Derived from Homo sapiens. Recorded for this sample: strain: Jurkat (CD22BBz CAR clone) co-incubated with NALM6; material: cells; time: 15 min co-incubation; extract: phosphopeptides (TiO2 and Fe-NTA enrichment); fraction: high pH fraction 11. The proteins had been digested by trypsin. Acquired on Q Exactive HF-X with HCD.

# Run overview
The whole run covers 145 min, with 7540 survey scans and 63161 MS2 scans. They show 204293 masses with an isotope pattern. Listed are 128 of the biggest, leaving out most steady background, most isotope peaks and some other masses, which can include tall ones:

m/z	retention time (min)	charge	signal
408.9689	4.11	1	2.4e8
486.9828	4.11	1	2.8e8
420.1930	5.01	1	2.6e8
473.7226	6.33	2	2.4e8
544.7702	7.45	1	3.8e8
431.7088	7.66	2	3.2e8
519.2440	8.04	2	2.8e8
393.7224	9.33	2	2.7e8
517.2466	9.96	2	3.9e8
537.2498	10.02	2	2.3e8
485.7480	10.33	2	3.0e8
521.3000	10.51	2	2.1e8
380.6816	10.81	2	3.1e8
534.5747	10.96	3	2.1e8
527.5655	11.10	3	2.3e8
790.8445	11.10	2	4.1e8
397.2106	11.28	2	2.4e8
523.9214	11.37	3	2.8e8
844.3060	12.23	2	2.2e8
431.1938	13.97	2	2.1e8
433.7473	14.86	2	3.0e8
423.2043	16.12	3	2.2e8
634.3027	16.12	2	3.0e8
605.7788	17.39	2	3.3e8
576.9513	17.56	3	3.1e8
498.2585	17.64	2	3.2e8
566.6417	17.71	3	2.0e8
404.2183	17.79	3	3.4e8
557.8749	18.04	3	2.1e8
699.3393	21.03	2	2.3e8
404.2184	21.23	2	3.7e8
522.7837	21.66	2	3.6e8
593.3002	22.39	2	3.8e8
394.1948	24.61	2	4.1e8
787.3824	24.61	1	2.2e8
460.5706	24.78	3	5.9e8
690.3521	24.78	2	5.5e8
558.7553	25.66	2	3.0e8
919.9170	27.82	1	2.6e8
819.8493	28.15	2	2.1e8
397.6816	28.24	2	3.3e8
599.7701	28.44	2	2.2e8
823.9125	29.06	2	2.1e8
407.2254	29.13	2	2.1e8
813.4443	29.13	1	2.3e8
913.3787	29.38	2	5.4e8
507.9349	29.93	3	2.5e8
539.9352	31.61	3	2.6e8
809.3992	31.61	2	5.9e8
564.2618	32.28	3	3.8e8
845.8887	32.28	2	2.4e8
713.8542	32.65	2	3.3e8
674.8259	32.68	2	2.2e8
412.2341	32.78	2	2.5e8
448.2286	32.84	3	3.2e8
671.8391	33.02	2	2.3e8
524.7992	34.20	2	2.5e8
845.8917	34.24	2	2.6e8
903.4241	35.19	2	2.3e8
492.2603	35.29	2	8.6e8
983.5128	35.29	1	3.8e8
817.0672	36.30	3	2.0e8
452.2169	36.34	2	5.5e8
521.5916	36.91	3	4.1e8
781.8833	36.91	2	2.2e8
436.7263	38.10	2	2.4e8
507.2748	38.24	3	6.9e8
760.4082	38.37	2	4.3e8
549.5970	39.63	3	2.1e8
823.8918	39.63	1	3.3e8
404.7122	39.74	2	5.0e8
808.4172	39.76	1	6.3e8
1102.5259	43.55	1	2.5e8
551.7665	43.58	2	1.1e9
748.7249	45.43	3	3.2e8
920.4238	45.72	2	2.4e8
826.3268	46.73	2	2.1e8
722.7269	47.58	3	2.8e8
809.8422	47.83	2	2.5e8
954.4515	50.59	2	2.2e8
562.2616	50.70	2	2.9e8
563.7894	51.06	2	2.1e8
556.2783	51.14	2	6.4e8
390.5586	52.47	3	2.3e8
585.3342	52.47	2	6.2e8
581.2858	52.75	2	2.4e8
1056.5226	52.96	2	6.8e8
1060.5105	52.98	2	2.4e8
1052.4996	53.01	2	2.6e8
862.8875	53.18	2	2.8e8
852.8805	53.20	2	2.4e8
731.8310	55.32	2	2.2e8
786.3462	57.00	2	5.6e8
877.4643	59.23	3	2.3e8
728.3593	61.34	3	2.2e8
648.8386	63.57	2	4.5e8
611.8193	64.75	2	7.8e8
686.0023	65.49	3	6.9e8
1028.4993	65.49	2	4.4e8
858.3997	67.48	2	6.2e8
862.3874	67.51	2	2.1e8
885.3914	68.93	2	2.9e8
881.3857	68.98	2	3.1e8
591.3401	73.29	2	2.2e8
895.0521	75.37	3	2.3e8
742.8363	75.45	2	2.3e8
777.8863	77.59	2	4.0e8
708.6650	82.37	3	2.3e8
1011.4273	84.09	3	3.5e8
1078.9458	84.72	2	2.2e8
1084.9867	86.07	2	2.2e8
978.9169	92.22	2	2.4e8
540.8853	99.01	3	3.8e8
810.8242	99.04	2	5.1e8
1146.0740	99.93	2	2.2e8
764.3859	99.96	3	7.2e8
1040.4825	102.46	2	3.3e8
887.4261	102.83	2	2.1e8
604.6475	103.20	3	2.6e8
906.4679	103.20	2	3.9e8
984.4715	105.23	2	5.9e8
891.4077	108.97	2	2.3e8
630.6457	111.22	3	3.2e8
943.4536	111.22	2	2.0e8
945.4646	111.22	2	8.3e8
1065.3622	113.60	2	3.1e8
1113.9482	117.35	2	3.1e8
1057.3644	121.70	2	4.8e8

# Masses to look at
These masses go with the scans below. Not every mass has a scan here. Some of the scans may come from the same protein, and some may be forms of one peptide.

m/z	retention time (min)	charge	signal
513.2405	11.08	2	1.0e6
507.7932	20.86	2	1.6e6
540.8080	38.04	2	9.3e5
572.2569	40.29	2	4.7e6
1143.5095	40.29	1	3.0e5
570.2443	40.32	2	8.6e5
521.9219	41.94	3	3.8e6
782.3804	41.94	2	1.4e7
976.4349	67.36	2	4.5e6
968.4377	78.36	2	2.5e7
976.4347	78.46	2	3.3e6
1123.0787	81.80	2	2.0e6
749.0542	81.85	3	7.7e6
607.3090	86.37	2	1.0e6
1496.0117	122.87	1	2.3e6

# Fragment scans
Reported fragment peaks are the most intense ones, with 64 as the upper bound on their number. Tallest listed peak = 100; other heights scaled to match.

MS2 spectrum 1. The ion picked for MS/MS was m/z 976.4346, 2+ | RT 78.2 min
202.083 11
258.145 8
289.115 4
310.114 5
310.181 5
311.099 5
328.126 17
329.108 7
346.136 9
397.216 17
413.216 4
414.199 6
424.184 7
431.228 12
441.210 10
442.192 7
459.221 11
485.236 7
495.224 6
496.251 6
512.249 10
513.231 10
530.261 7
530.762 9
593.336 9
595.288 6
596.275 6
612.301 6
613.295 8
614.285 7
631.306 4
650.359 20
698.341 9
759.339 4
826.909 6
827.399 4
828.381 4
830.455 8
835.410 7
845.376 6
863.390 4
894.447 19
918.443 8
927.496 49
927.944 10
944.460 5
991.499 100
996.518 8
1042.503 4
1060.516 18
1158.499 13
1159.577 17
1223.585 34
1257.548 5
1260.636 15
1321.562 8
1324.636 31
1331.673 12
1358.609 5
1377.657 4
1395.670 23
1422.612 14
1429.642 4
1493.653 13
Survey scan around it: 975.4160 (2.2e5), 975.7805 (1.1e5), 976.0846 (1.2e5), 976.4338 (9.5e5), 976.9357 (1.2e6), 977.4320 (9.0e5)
Best match: SNSGLATYS[Phospho]PPM[Oxidation]GPVSER[Label:13C(6)] (confident, 99%)
From: Neurofibromin (NF1, P21359)
Explained peaks: {"b2": 202.083, "internal-SGL": 258.145, "b3": 289.115, "y2": 310.181, "b4-H2O": 328.126, "b4-NH3": 329.108, "b4": 346.136, "y3": 397.216, "a5": 431.228, "b5-H2O": 441.210, "b5-NH3": 442.192, "b5": 459.221, "y9^2+": 496.251, "b6-H2O": 512.249, "b6-NH3": 513.231, "b6": 530.261, "y10-H3PO4^2+": 530.762, "y5": 593.336, "internal-PPM[Oxidation]GPV": 595.288, "y11-H3PO4^2+": 612.301, "b7-H2O": 613.295, "b7-NH3": 614.285, "b7": 631.306, "y6": 650.359, "y13-H3PO4^2+": 698.341, "y16-H3PO4^2+": 826.909, "b9-H3PO4": 863.390, "y8": 894.447, "y9-CH4SO": 927.496, "y9": 991.499, "y10-H3PO4": 1060.516, "y10": 1158.499, "y11-H3PO4": 1223.585, "y11": 1321.562, "y12-H3PO4": 1324.636, "b14-H3PO4": 1358.609, "y13-H3PO4": 1395.670, "y12": 1422.612, "y13-CH4SO": 1429.642, "y13": 1493.653}

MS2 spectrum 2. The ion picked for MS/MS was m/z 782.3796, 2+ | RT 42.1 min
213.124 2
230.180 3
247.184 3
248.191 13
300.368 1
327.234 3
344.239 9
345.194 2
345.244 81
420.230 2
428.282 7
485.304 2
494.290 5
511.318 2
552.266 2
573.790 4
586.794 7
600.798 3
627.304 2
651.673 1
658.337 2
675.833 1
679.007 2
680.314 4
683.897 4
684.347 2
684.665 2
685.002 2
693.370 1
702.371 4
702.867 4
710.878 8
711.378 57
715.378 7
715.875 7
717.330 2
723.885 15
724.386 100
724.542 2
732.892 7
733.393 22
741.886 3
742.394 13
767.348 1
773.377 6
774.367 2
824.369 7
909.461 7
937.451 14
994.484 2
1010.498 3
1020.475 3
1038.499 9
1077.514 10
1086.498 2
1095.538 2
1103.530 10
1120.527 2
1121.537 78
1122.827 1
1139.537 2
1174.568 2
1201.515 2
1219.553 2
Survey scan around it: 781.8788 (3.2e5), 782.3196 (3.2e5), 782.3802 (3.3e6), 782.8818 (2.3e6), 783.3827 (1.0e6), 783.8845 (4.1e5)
Best match: R[Label:13C(6)]QEMESGITT[Phospho]PPK[Label:2H(4)] (confident, 99%)
From: Neurofibromin (NF1, P21359)
Explained peaks: {"y2-H2O": 230.180, "y2": 248.191, "y3-H2O": 327.234, "y3": 345.244, "b3": 420.230, "y4-H3PO4": 428.282, "y5": 627.304, "b5": 680.314, "prec-H3PO4^2+": 733.393, "b6": 767.348, "prec-H2O^2+": 773.377, "b7": 824.369, "a8": 909.461, "b8": 937.451, "a9": 1010.498, "b9": 1038.499, "b10-H3PO4": 1121.537}

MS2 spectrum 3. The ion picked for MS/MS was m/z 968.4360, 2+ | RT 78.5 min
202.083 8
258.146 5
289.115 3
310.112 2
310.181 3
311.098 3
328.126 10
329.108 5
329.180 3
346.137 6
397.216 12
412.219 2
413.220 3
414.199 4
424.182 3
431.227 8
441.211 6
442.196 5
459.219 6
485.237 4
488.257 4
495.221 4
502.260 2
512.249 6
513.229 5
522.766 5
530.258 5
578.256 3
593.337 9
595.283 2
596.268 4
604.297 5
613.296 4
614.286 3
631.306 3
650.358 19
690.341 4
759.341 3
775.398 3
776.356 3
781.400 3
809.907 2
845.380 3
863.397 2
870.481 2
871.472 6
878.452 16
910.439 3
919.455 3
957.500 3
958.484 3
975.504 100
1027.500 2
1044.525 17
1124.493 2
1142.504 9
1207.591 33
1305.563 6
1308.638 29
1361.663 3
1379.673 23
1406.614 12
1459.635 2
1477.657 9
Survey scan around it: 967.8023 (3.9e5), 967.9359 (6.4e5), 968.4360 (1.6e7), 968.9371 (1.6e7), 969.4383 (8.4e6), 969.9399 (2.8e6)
Relative to scan 1, the neutral mass is about 16.00 Da lighter. Recurring here: that scan's b4, b5, b6, b7, y2, y3, y5 and y6. Shifted by that mass, divided by the ion's charge: that scan's y8 to 878.452, y9 to 975.504, y9^2+ to 488.257, y10 to 1142.504, y11 to 1305.563.
Best match: SNSGLATYS[Phospho]PPMGPVSER[Label:13C(6)] (confident, 99%)
From: Neurofibromin (NF1, P21359)
Explained peaks: {"b2": 202.083, "internal-SGL": 258.146, "b3": 289.115, "y2": 310.181, "b4-H2O": 328.126, "b4-NH3": 329.108, "b4": 346.137, "y3": 397.216, "a5": 431.227, "b5-H2O": 441.211, "b5-NH3": 442.196, "b5": 459.219, "y9^2+": 488.257, "a6": 502.260, "b6-H2O": 512.249, "b6-NH3": 513.229, "y10-H3PO4^2+": 522.766, "b6": 530.258, "y5": 593.337, "y11-H3PO4^2+": 604.297, "b7-H2O": 613.296, "b7-NH3": 614.286, "b7": 631.306, "y6": 650.358, "y13-H3PO4^2+": 690.341, "y15-H3PO4^2+": 775.398, "b8-H2O": 776.356, "y7": 781.400, "b9-H3PO4": 863.397, "y8": 878.452, "prec-H3PO4^2+": 919.455, "y9-H2O": 957.500, "y9-NH3": 958.484, "y9": 975.504, "y10-H3PO4": 1044.525, "y10-H2O": 1124.493, "y10": 1142.504, "y11-H3PO4": 1207.591, "y11": 1305.563, "y12-H3PO4": 1308.638, "y13-H3PO4": 1379.673, "y12": 1406.614, "y13-H2O": 1459.635, "y13": 1477.657}

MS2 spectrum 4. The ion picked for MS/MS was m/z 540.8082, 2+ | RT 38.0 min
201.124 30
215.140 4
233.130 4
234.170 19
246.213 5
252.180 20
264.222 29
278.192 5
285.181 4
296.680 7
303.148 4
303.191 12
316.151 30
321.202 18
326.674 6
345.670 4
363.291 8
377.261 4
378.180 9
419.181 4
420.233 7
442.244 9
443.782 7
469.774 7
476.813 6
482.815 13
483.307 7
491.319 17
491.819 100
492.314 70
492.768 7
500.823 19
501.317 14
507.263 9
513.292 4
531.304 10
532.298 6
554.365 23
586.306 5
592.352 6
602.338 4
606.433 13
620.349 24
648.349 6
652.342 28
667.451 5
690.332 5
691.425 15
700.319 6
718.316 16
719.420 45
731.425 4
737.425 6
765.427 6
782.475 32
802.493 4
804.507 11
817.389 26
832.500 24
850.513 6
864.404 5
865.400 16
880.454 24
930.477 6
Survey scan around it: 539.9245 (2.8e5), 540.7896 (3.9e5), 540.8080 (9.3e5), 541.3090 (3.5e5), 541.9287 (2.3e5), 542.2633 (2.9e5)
Best match: R[Label:13C(6)]TSS[Phospho]SIVLK[Label:2H(4)] (tentative, 45%); else R[Label:13C(6)]TS[Phospho]SSIVLK[Label:2H(4)] (doubtful, 30%); else R[Label:13C(6)]T[Phospho]SSSIVLK[Label:2H(4)] (doubtful, 10%); else R[Label:13C(6)]TSSS[Phospho]IVLK[Label:2H(4)] (doubtful, 10%)
Same sequence; the site is what is uncertain.
From: E3 ubiquitin-protein ligase LNX (LNX1, Q8TBB1)
Explained peaks (top candidate): {"y2-H2O": 246.213, "y2": 264.222, "y3": 363.291, "b4-H3PO4": 420.233, "prec-H3PO4^2+": 491.819, "b5-H3PO4": 507.263, "prec-NH3^2+": 532.298, "b6-H3PO4": 620.349, "b6-H2O": 700.319, "b7-H3PO4": 719.420, "b7": 817.389, "b8-H3PO4": 832.500, "b8": 930.477}

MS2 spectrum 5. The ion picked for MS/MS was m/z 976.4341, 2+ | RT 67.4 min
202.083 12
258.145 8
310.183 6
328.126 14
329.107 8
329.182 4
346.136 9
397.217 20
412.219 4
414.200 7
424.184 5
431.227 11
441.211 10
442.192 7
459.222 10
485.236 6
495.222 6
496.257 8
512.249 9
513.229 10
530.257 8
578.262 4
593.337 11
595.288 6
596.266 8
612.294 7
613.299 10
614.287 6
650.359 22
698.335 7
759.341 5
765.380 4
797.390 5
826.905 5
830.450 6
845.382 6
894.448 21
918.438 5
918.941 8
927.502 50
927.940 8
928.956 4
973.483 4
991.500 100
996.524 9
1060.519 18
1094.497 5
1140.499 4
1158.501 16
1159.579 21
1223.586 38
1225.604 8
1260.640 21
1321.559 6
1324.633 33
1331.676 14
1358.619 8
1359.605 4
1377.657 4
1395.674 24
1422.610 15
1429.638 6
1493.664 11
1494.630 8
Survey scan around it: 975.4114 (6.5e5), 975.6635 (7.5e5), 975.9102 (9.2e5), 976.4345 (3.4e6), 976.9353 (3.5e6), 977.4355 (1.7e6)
The same precursor as scan 1, but 11 min earlier. Shared peaks include that scan's y6, y8, y9, y9^2+, y10, y11, y12 and y13.
Best match: SNSGLATYS[Phospho]PPM[Oxidation]GPVSER[Label:13C(6)] (confident, 99%)
From: Neurofibromin (NF1, P21359)
Explained peaks: {"b2": 202.083, "internal-SGL": 258.145, "y2": 310.183, "b4-H2O": 328.126, "b4-NH3": 329.107, "internal-SGLA": 329.182, "b4": 346.136, "y3": 397.217, "a5": 431.227, "b5-H2O": 441.211, "b5-NH3": 442.192, "b5": 459.222, "y9^2+": 496.257, "b6-H2O": 512.249, "b6-NH3": 513.229, "b6": 530.257, "y5": 593.337, "y11-H3PO4^2+": 612.294, "b7-H2O": 613.299, "b7-NH3": 614.287, "y6": 650.359, "y13-H3PO4^2+": 698.335, "y7": 797.390, "y16-H3PO4^2+": 826.905, "y8-CH4SO": 830.450, "y8": 894.448, "y9-CH4SO": 927.502, "y9-H2O": 973.483, "y9": 991.500, "y10-H3PO4": 1060.519, "y10-CH4SO": 1094.497, "y10-H2O": 1140.499, "y10": 1158.501, "y11-H3PO4": 1223.586, "y11": 1321.559, "y12-H3PO4": 1324.633, "b14-H3PO4": 1358.619, "y13-H3PO4": 1395.674, "y12": 1422.610, "y13": 1493.664}

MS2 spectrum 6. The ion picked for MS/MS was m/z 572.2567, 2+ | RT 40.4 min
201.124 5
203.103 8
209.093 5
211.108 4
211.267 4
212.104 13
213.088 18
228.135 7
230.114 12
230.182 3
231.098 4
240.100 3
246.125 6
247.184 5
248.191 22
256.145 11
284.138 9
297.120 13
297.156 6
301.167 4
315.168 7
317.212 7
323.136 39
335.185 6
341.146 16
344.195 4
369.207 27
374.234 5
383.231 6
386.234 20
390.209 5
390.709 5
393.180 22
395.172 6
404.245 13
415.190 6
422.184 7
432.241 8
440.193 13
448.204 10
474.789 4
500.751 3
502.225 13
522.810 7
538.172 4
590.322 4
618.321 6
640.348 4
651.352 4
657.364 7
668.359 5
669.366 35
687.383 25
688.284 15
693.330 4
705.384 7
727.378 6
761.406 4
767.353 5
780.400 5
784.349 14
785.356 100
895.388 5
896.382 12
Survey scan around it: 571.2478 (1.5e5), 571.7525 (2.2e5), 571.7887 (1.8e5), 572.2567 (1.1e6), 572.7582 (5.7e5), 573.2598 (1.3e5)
Best match: ETQPWSS[Phospho]PK[Label:2H(4)] (confident, 99%)
From: Neurofibromin (NF1, P21359)
Explained peaks: {"a2": 203.103, "internal-TQ-H2O": 212.104, "b2-H2O": 213.088, "internal-TQ": 230.114, "y2-H2O": 230.182, "b2": 231.098, "y2": 248.191, "internal-PW-CO": 256.145, "internal-PW": 284.138, "y3-H3PO4": 317.212, "b3-H2O": 341.146, "y6-H3PO4^2+": 344.195, "y6^2+": 393.180, "y4-H3PO4": 404.245, "y3": 415.190, "y7-H2O^2+": 448.204, "y4": 502.225, "internal-PWSS[Phospho]": 538.172, "y5-H3PO4": 590.322, "y6-H3PO4": 687.383, "y6-H2O": 767.353, "y6": 785.356, "y7-NH3": 896.382}

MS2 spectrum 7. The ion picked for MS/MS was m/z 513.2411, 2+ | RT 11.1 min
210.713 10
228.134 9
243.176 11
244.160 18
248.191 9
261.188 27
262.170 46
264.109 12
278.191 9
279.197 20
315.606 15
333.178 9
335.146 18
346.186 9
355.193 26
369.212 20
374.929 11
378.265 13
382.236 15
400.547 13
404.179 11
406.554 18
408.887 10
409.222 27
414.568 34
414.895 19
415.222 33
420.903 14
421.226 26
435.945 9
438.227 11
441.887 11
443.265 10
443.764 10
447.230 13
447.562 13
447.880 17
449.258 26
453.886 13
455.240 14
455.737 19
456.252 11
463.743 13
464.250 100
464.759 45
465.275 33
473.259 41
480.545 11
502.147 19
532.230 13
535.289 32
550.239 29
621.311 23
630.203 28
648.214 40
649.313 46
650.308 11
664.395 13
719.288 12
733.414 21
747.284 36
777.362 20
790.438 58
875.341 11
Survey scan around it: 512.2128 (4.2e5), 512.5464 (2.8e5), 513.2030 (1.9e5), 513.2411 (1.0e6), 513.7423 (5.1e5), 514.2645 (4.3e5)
Best match: HGS[Phospho]ASQVQK[Label:2H(4)] (confident, 98%)
From: Neurofibromin (NF1, P21359)
Explained peaks: {"internal-QV": 228.134, "y2-H2O": 261.188, "y2-NH3": 262.170, "b3-H3PO4": 264.109, "y2": 279.197, "b6-H2O^2+": 315.606, "b4-H3PO4": 335.146, "y3": 378.265, "prec-H3PO4^2+": 464.250, "b5-H2O": 502.147, "b6-H3PO4": 550.239, "b6-H2O": 630.203, "b6": 648.214, "b7-H3PO4": 649.313, "y6": 664.395, "a7": 719.288, "y7-H3PO4": 733.414, "b7": 747.284, "b8-H3PO4": 777.362, "y8-H3PO4": 790.438, "b8": 875.341}

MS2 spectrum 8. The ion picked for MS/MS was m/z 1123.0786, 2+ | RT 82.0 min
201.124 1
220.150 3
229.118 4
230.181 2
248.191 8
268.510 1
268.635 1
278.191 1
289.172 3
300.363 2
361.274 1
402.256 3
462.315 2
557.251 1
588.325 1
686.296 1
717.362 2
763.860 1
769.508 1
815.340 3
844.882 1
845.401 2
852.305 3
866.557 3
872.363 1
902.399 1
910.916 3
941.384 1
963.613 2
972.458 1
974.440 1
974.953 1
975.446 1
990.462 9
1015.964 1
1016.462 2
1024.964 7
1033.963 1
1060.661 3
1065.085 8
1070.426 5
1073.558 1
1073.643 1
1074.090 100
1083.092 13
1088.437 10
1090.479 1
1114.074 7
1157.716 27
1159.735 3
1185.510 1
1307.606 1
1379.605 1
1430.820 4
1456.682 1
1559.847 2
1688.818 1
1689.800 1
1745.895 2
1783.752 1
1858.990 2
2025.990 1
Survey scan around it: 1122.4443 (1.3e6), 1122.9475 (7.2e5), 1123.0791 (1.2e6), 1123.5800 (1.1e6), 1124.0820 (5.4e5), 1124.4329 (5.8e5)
Best match: R[Label:13C(6)]GS[Phospho]LGEEGSEPPPPPPLPLAR[Label:13C(6)] (confident, 99%)
From: Nuclear factor of activated T-cells, cytoplasmic 4 (NFATC4, Q14934)
Explained peaks: {"b2": 220.150, "b3-H3PO4": 289.172, "b4-H3PO4": 402.256, "y4": 462.315, "b5": 557.251, "b6-H3PO4": 588.325, "b6": 686.296, "b7-H3PO4": 717.362, "y7": 769.508, "b7": 815.340, "y8": 866.557, "b8": 872.363, "b9-H2O": 941.384, "y9": 963.613, "b10-H3PO4": 990.462, "y10": 1060.661, "b10-H2O": 1070.426, "prec-H3PO4^2+": 1074.090, "b10": 1088.437, "prec-H2O^2+": 1114.074, "y11": 1157.716, "b11": 1185.510, "b13": 1379.605, "y14": 1430.820, "y15": 1559.847, "y17": 1745.895, "y18": 1858.990, "y19": 2025.990}

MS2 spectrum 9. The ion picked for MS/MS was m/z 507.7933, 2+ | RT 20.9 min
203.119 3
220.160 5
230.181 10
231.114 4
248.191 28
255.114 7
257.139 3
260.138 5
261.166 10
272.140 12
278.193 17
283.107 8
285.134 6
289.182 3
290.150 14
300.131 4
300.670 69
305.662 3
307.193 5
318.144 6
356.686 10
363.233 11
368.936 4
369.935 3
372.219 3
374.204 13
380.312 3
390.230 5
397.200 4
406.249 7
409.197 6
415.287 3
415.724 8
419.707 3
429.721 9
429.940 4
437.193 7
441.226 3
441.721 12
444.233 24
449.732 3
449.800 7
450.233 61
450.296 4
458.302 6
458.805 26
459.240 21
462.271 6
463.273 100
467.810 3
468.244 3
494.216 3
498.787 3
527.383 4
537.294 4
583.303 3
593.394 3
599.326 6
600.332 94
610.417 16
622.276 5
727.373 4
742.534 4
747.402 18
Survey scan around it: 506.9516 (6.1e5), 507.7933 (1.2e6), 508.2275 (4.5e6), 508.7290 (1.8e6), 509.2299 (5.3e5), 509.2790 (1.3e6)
Best match: SSK[Label:2H(4)]T[Phospho]FK[Label:2H(4)]PK[Label:2H(4)] (fairly confident, 85%); else SS[Phospho]K[Label:2H(4)]TFK[Label:2H(4)]PK[Label:2H(4)] (doubtful, 5%)
Same sequence; the site is what is uncertain.
From: MOB kinase activator 1A (MOB1A, Q9H8S9) (or a close relative)
Explained peaks (top candidate): {"y2-H2O": 230.181, "y2": 248.191, "b3-H2O": 289.182, "b3": 307.193, "b5^2+": 318.144, "y3": 380.312, "b4-H3PO4": 390.230, "y7-H3PO4^2+": 415.287, "prec-H3PO4^2+": 458.805, "prec-H2O^2+": 498.787, "y4": 527.383, "b5-H3PO4": 537.294, "y5-H3PO4": 610.417, "y6-H3PO4": 742.534}

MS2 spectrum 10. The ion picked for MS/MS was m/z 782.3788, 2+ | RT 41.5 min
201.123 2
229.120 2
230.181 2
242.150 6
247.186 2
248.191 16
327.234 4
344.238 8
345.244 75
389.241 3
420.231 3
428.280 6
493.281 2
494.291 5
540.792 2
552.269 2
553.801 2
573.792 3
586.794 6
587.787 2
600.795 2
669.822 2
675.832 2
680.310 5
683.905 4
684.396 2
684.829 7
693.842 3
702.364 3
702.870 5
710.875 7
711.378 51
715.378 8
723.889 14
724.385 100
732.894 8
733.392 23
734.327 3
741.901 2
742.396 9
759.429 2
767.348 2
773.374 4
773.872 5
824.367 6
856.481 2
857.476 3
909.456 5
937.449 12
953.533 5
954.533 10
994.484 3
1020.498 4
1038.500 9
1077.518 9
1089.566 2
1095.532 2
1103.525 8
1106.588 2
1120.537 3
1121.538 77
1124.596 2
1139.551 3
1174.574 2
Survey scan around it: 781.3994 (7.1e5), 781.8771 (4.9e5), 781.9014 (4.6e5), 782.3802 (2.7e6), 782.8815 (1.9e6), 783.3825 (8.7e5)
The same precursor as scan 2. Recurring here: that scan's b3, b5, b6, b7, b8, b9, y2 and y3.
Best match: R[Label:13C(6)]QEMESGITT[Phospho]PPK[Label:2H(4)] (confident, 99%)
From: Neurofibromin (NF1, P21359)
Explained peaks: {"y2-H2O": 230.181, "y2": 248.191, "y3-H2O": 327.234, "y3": 345.244, "b3": 420.231, "y4-H3PO4": 428.280, "b5": 680.310, "prec-H3PO4^2+": 733.392, "b6": 767.348, "prec-H2O^2+": 773.374, "prec-NH3^2+": 773.872, "b7": 824.367, "a8": 909.456, "b8": 937.449, "b9-H2O": 1020.498, "b9": 1038.500, "b10-H3PO4": 1121.538}

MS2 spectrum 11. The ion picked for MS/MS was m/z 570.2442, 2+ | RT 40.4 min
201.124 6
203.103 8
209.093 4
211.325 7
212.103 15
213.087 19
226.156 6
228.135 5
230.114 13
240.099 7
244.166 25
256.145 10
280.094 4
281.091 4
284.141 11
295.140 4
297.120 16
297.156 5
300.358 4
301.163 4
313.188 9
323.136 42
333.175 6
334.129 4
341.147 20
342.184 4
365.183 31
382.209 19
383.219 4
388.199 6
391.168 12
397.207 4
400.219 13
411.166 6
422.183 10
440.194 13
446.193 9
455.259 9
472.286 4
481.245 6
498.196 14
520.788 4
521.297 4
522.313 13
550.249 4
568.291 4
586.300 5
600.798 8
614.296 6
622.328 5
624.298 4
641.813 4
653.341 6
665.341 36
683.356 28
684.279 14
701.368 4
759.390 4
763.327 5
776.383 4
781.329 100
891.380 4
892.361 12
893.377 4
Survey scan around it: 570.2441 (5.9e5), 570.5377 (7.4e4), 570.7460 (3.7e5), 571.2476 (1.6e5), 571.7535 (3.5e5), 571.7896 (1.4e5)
Against scan 6, this peptide measures about 4.03 Da lighter. Moved by the same mass, divided by the ion's charge: scan 6's y2 to 244.166, y3 to 411.166, y4 to 498.196, y6 to 781.329, y6^2+ to 391.168.
Best match: ETQPWSS[Phospho]PK (confident, 99%)
From: Neurofibromin (NF1, P21359)
Explained peaks: {"a2": 203.103, "internal-TQ-H2O": 212.103, "b2-H2O": 213.087, "y2-H2O": 226.156, "internal-TQ": 230.114, "y2": 244.166, "internal-PW-CO": 256.145, "internal-PW": 284.141, "y3-H3PO4": 313.188, "y5-NH3^2+": 334.129, "b3-H2O": 341.147, "y6-H3PO4^2+": 342.184, "y6^2+": 391.168, "y4-H3PO4": 400.219, "y3": 411.166, "y7-H2O^2+": 446.193, "y4": 498.196, "y5-H3PO4": 586.300, "y6-H3PO4": 683.356, "y5": 684.279, "y6-H2O": 763.327, "y6": 781.329, "y7-H2O": 891.380, "y7-NH3": 892.361}

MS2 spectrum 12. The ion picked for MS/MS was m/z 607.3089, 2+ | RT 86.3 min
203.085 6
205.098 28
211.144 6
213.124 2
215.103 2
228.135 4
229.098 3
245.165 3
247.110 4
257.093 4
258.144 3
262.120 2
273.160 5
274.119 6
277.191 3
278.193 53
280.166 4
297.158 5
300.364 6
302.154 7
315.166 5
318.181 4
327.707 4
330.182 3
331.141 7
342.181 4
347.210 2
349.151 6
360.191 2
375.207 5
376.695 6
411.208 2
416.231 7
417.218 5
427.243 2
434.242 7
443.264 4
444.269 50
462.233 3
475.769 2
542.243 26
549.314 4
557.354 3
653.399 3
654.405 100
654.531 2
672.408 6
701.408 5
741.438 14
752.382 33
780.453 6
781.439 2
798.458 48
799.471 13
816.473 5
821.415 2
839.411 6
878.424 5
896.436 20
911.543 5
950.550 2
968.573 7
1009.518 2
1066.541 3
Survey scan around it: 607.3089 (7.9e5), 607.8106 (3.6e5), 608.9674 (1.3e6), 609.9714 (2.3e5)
Best match: FGLGSPLPS[Phospho]PR[Label:13C(6)] (confident, 99%)
From: Nuclear factor of activated T-cells, cytoplasmic 4 (NFATC4, Q14934)
Explained peaks: {"b2": 205.098, "internal-PL": 211.144, "internal-GLG": 228.135, "internal-LGS": 258.144, "y2": 278.193, "internal-GLGS": 315.166, "b3": 318.181, "y6-H3PO4^2+": 327.707, "y3-H3PO4": 347.210, "b4": 375.207, "y6^2+": 376.695, "y7-H2O^2+": 411.208, "a5": 434.242, "y4-H3PO4": 444.269, "b5": 462.233, "y4": 542.243, "y5-H3PO4": 557.354, "y6-H3PO4": 654.405, "y7-H3PO4": 741.438, "y6": 752.382, "y8-H3PO4": 798.458, "y7": 839.411, "y8-H2O": 878.424, "y8": 896.436, "y9-H3PO4": 911.543, "y9": 1009.518, "y10": 1066.541}

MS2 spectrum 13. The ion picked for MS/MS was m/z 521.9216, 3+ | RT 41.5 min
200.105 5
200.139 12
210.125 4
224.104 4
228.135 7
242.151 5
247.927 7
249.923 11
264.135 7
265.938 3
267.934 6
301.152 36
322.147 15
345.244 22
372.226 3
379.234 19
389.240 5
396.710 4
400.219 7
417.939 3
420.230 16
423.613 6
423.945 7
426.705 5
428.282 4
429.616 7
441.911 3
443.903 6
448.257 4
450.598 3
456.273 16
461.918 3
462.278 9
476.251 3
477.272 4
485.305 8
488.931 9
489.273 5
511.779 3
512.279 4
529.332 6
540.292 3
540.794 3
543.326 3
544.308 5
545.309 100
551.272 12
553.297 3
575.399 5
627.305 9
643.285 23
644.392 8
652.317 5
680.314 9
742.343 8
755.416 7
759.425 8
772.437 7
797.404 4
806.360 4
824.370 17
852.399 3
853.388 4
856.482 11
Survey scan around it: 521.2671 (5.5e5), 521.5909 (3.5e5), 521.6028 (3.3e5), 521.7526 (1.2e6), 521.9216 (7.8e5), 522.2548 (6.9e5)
Same neutral mass as scan 10, in a different charge state and at about the same time. The peaks in common include scan 10's b3, b5, b7 and y3.
Best match: R[Label:13C(6)]QEMESGITT[Phospho]PPK[Label:2H(4)] (fairly confident, 85%); else R[Label:13C(6)]QEMESGIT[Phospho]TPPK[Label:2H(4)] (doubtful, 10%)
Same sequence; the site is what is uncertain.
From: Neurofibromin (NF1, P21359)
Explained peaks (top candidate): {"y3": 345.244, "b3": 420.230, "y4-H3PO4": 428.282, "y5-H3PO4": 529.332, "b4": 551.272, "y5": 627.305, "a5": 652.317, "b5": 680.314, "y7": 797.404, "b7-H2O": 806.360, "b7": 824.370}

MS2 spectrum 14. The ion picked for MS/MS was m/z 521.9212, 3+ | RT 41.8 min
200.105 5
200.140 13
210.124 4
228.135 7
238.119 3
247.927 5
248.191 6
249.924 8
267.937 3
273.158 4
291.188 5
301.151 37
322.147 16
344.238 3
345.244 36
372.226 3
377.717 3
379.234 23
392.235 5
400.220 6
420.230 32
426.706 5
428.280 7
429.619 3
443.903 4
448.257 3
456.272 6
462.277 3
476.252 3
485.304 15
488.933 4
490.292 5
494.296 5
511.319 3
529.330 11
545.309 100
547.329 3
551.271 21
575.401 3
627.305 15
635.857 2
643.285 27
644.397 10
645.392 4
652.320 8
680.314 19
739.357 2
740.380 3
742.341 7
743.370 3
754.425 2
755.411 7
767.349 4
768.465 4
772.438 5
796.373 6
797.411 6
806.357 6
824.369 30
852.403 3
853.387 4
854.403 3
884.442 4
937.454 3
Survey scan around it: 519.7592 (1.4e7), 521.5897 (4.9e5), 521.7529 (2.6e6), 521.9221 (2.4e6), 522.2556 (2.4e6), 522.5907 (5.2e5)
Same precursor as scan 13 and at about the same time. Shared peaks include that scan's b3, b4, b5, b7, y3, y5 and y7.
Best match: R[Label:13C(6)]QEMESGITT[Phospho]PPK[Label:2H(4)] (fairly confident, 85%); else R[Label:13C(6)]QEMESGIT[Phospho]TPPK[Label:2H(4)] (doubtful, 15%)
Same sequence; the site is what is uncertain.
From: Neurofibromin (NF1, P21359)
Explained peaks (top candidate): {"y2": 248.191, "b2": 291.188, "y3": 345.244, "a3": 392.235, "b3": 420.230, "y4-H3PO4": 428.280, "y5-H3PO4": 529.330, "b4": 551.271, "y5": 627.305, "a5": 652.320, "b5": 680.314, "a6": 739.357, "b6": 767.349, "a7": 796.373, "y7": 797.411, "b7-H2O": 806.357, "b7": 824.369, "y8": 884.442, "b8": 937.454}

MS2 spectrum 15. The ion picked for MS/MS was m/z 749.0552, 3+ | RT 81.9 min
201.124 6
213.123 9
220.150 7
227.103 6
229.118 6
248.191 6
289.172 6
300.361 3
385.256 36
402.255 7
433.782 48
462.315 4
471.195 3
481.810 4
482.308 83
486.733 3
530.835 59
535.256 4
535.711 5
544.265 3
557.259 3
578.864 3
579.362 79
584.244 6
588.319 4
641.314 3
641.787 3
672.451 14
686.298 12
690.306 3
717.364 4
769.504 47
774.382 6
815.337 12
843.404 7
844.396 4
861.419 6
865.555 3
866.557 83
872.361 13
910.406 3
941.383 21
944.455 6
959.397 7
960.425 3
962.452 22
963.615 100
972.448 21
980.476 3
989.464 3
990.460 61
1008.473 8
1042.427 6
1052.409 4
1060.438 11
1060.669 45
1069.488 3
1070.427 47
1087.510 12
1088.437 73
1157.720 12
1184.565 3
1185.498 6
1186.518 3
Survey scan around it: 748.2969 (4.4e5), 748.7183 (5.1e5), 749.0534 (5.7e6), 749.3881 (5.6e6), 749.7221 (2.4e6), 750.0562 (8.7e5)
The same neutral mass as scan 8, at another charge and at about the same time. Recurring here: scan 8's b10, b11, y4, y7, y8, y9, y10 and y11.
Best match: R[Label:13C(6)]GS[Phospho]LGEEGSEPPPPPPLPLAR[Label:13C(6)] (confident, 99%)
From: Nuclear factor of activated T-cells, cytoplasmic 4 (NFATC4, Q14934)
Explained peaks: {"b2": 220.150, "internal-EP": 227.103, "b3-H3PO4": 289.172, "y7^2+": 385.256, "b4-H3PO4": 402.255, "y8^2+": 433.782, "y4": 462.315, "b9-H2O^2+": 471.195, "y9^2+": 482.308, "y10^2+": 530.835, "b11-H3PO4^2+": 544.265, "b5": 557.259, "y11^2+": 579.362, "b11-H2O^2+": 584.244, "b6-H3PO4": 588.319, "b13-H3PO4^2+": 641.314, "y6": 672.451, "b6": 686.298, "b13^2+": 690.306, "b7-H3PO4": 717.364, "y7": 769.504, "b8-H3PO4": 774.382, "b7": 815.337, "b9-H3PO4": 861.419, "y8": 866.557, "b8": 872.361, "b9-H2O": 941.383, "b9": 959.397, "y9": 963.615, "b10-H3PO4": 990.460, "a10": 1060.438, "y10": 1060.669, "b10-H2O": 1070.427, "b11-H3PO4": 1087.510, "b10": 1088.437, "y11": 1157.720, "b12-H3PO4": 1184.565, "b11": 1185.498}

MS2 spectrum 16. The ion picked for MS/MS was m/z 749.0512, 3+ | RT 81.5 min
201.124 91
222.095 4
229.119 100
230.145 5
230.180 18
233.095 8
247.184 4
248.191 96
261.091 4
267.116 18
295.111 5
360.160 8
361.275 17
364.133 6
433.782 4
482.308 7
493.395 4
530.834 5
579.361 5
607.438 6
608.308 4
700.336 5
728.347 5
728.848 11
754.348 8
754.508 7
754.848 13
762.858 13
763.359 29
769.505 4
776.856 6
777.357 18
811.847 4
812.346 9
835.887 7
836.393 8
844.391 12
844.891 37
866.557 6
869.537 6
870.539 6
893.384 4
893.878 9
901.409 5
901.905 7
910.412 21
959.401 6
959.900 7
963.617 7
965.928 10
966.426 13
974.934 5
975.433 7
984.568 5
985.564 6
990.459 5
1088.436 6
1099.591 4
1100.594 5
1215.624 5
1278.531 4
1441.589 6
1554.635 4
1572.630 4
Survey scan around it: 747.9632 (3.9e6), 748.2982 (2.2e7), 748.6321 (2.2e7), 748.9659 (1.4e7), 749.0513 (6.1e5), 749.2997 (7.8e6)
Best match: R[Label:13C(6)]GS[Phospho]LGEEGSEPPPPPPLPLAR[Label:13C(6)] (tentative, 40%); else R[Label:13C(6)]GSLGEEGS[Phospho]EPPPPPPLPLAR[Label:13C(6)] (doubtful, 35%)
Same sequence; the site is what is uncertain.
From: Nuclear factor of activated T-cells, cytoplasmic 4 (NFATC4, Q14934), if the peptide is right
Explained peaks (top candidate): {"b5-H3PO4^2+": 230.145, "y8^2+": 433.782, "y9^2+": 482.308, "y10^2+": 530.834, "y11^2+": 579.361, "y7": 769.505, "b16^2+": 835.887, "b16^2+ isotope": 836.393, "y8": 866.557, "b9": 959.401, "y9": 963.617, "b10-H3PO4": 990.459, "b10": 1088.436}

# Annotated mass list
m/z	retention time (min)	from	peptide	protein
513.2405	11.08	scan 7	HGS[Phospho]ASQVQK[Label:2H(4)]	NF1
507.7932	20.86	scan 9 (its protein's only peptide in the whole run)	SSK[Label:2H(4)]T[Phospho]FK[Label:2H(4)]PK[Label:2H(4)] (site uncertain)	MOB1A (or a close relative) (rests on one peptide)
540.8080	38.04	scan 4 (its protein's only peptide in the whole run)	R[Label:13C(6)]TSS[Phospho]SIVLK[Label:2H(4)] (site uncertain)	LNX1 (rests on one peptide)
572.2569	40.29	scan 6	ETQPWSS[Phospho]PK[Label:2H(4)]	NF1
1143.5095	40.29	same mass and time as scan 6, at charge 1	ETQPWSS[Phospho]PK[Label:2H(4)]	NF1
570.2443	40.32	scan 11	ETQPWSS[Phospho]PK	NF1
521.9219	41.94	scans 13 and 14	R[Label:13C(6)]QEMESGITT[Phospho]PPK[Label:2H(4)] (site uncertain)	NF1
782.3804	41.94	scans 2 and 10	R[Label:13C(6)]QEMESGITT[Phospho]PPK[Label:2H(4)]	NF1
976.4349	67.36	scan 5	SNSGLATYS[Phospho]PPM[Oxidation]GPVSER[Label:13C(6)]	NF1
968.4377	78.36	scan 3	SNSGLATYS[Phospho]PPMGPVSER[Label:13C(6)]	NF1
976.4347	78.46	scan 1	SNSGLATYS[Phospho]PPM[Oxidation]GPVSER[Label:13C(6)]	NF1
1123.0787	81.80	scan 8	R[Label:13C(6)]GS[Phospho]LGEEGSEPPPPPPLPLAR[Label:13C(6)]	NFATC4
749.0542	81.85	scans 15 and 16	R[Label:13C(6)]GS[Phospho]LGEEGSEPPPPPPLPLAR[Label:13C(6)]	NFATC4
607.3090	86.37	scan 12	FGLGSPLPS[Phospho]PR[Label:13C(6)]	NFATC4
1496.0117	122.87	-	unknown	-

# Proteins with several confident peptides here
- Scans 1, 2, 3, 5, 6, 7, 10, 11, 13 and 14: 4 peptides of Neurofibromin (NF1, P21359). These scans cover residues 856-873, 2490-2498, 2556-2568 and 2815-2823 of its 2839 residues.
- Scans 8, 12 and 15: 2 peptides of Nuclear factor of activated T-cells, cytoplasmic 4 (NFATC4, Q14934). These scans cover residues 209-219 and 287-307 of its 902 residues. Scan 16 may belong here too.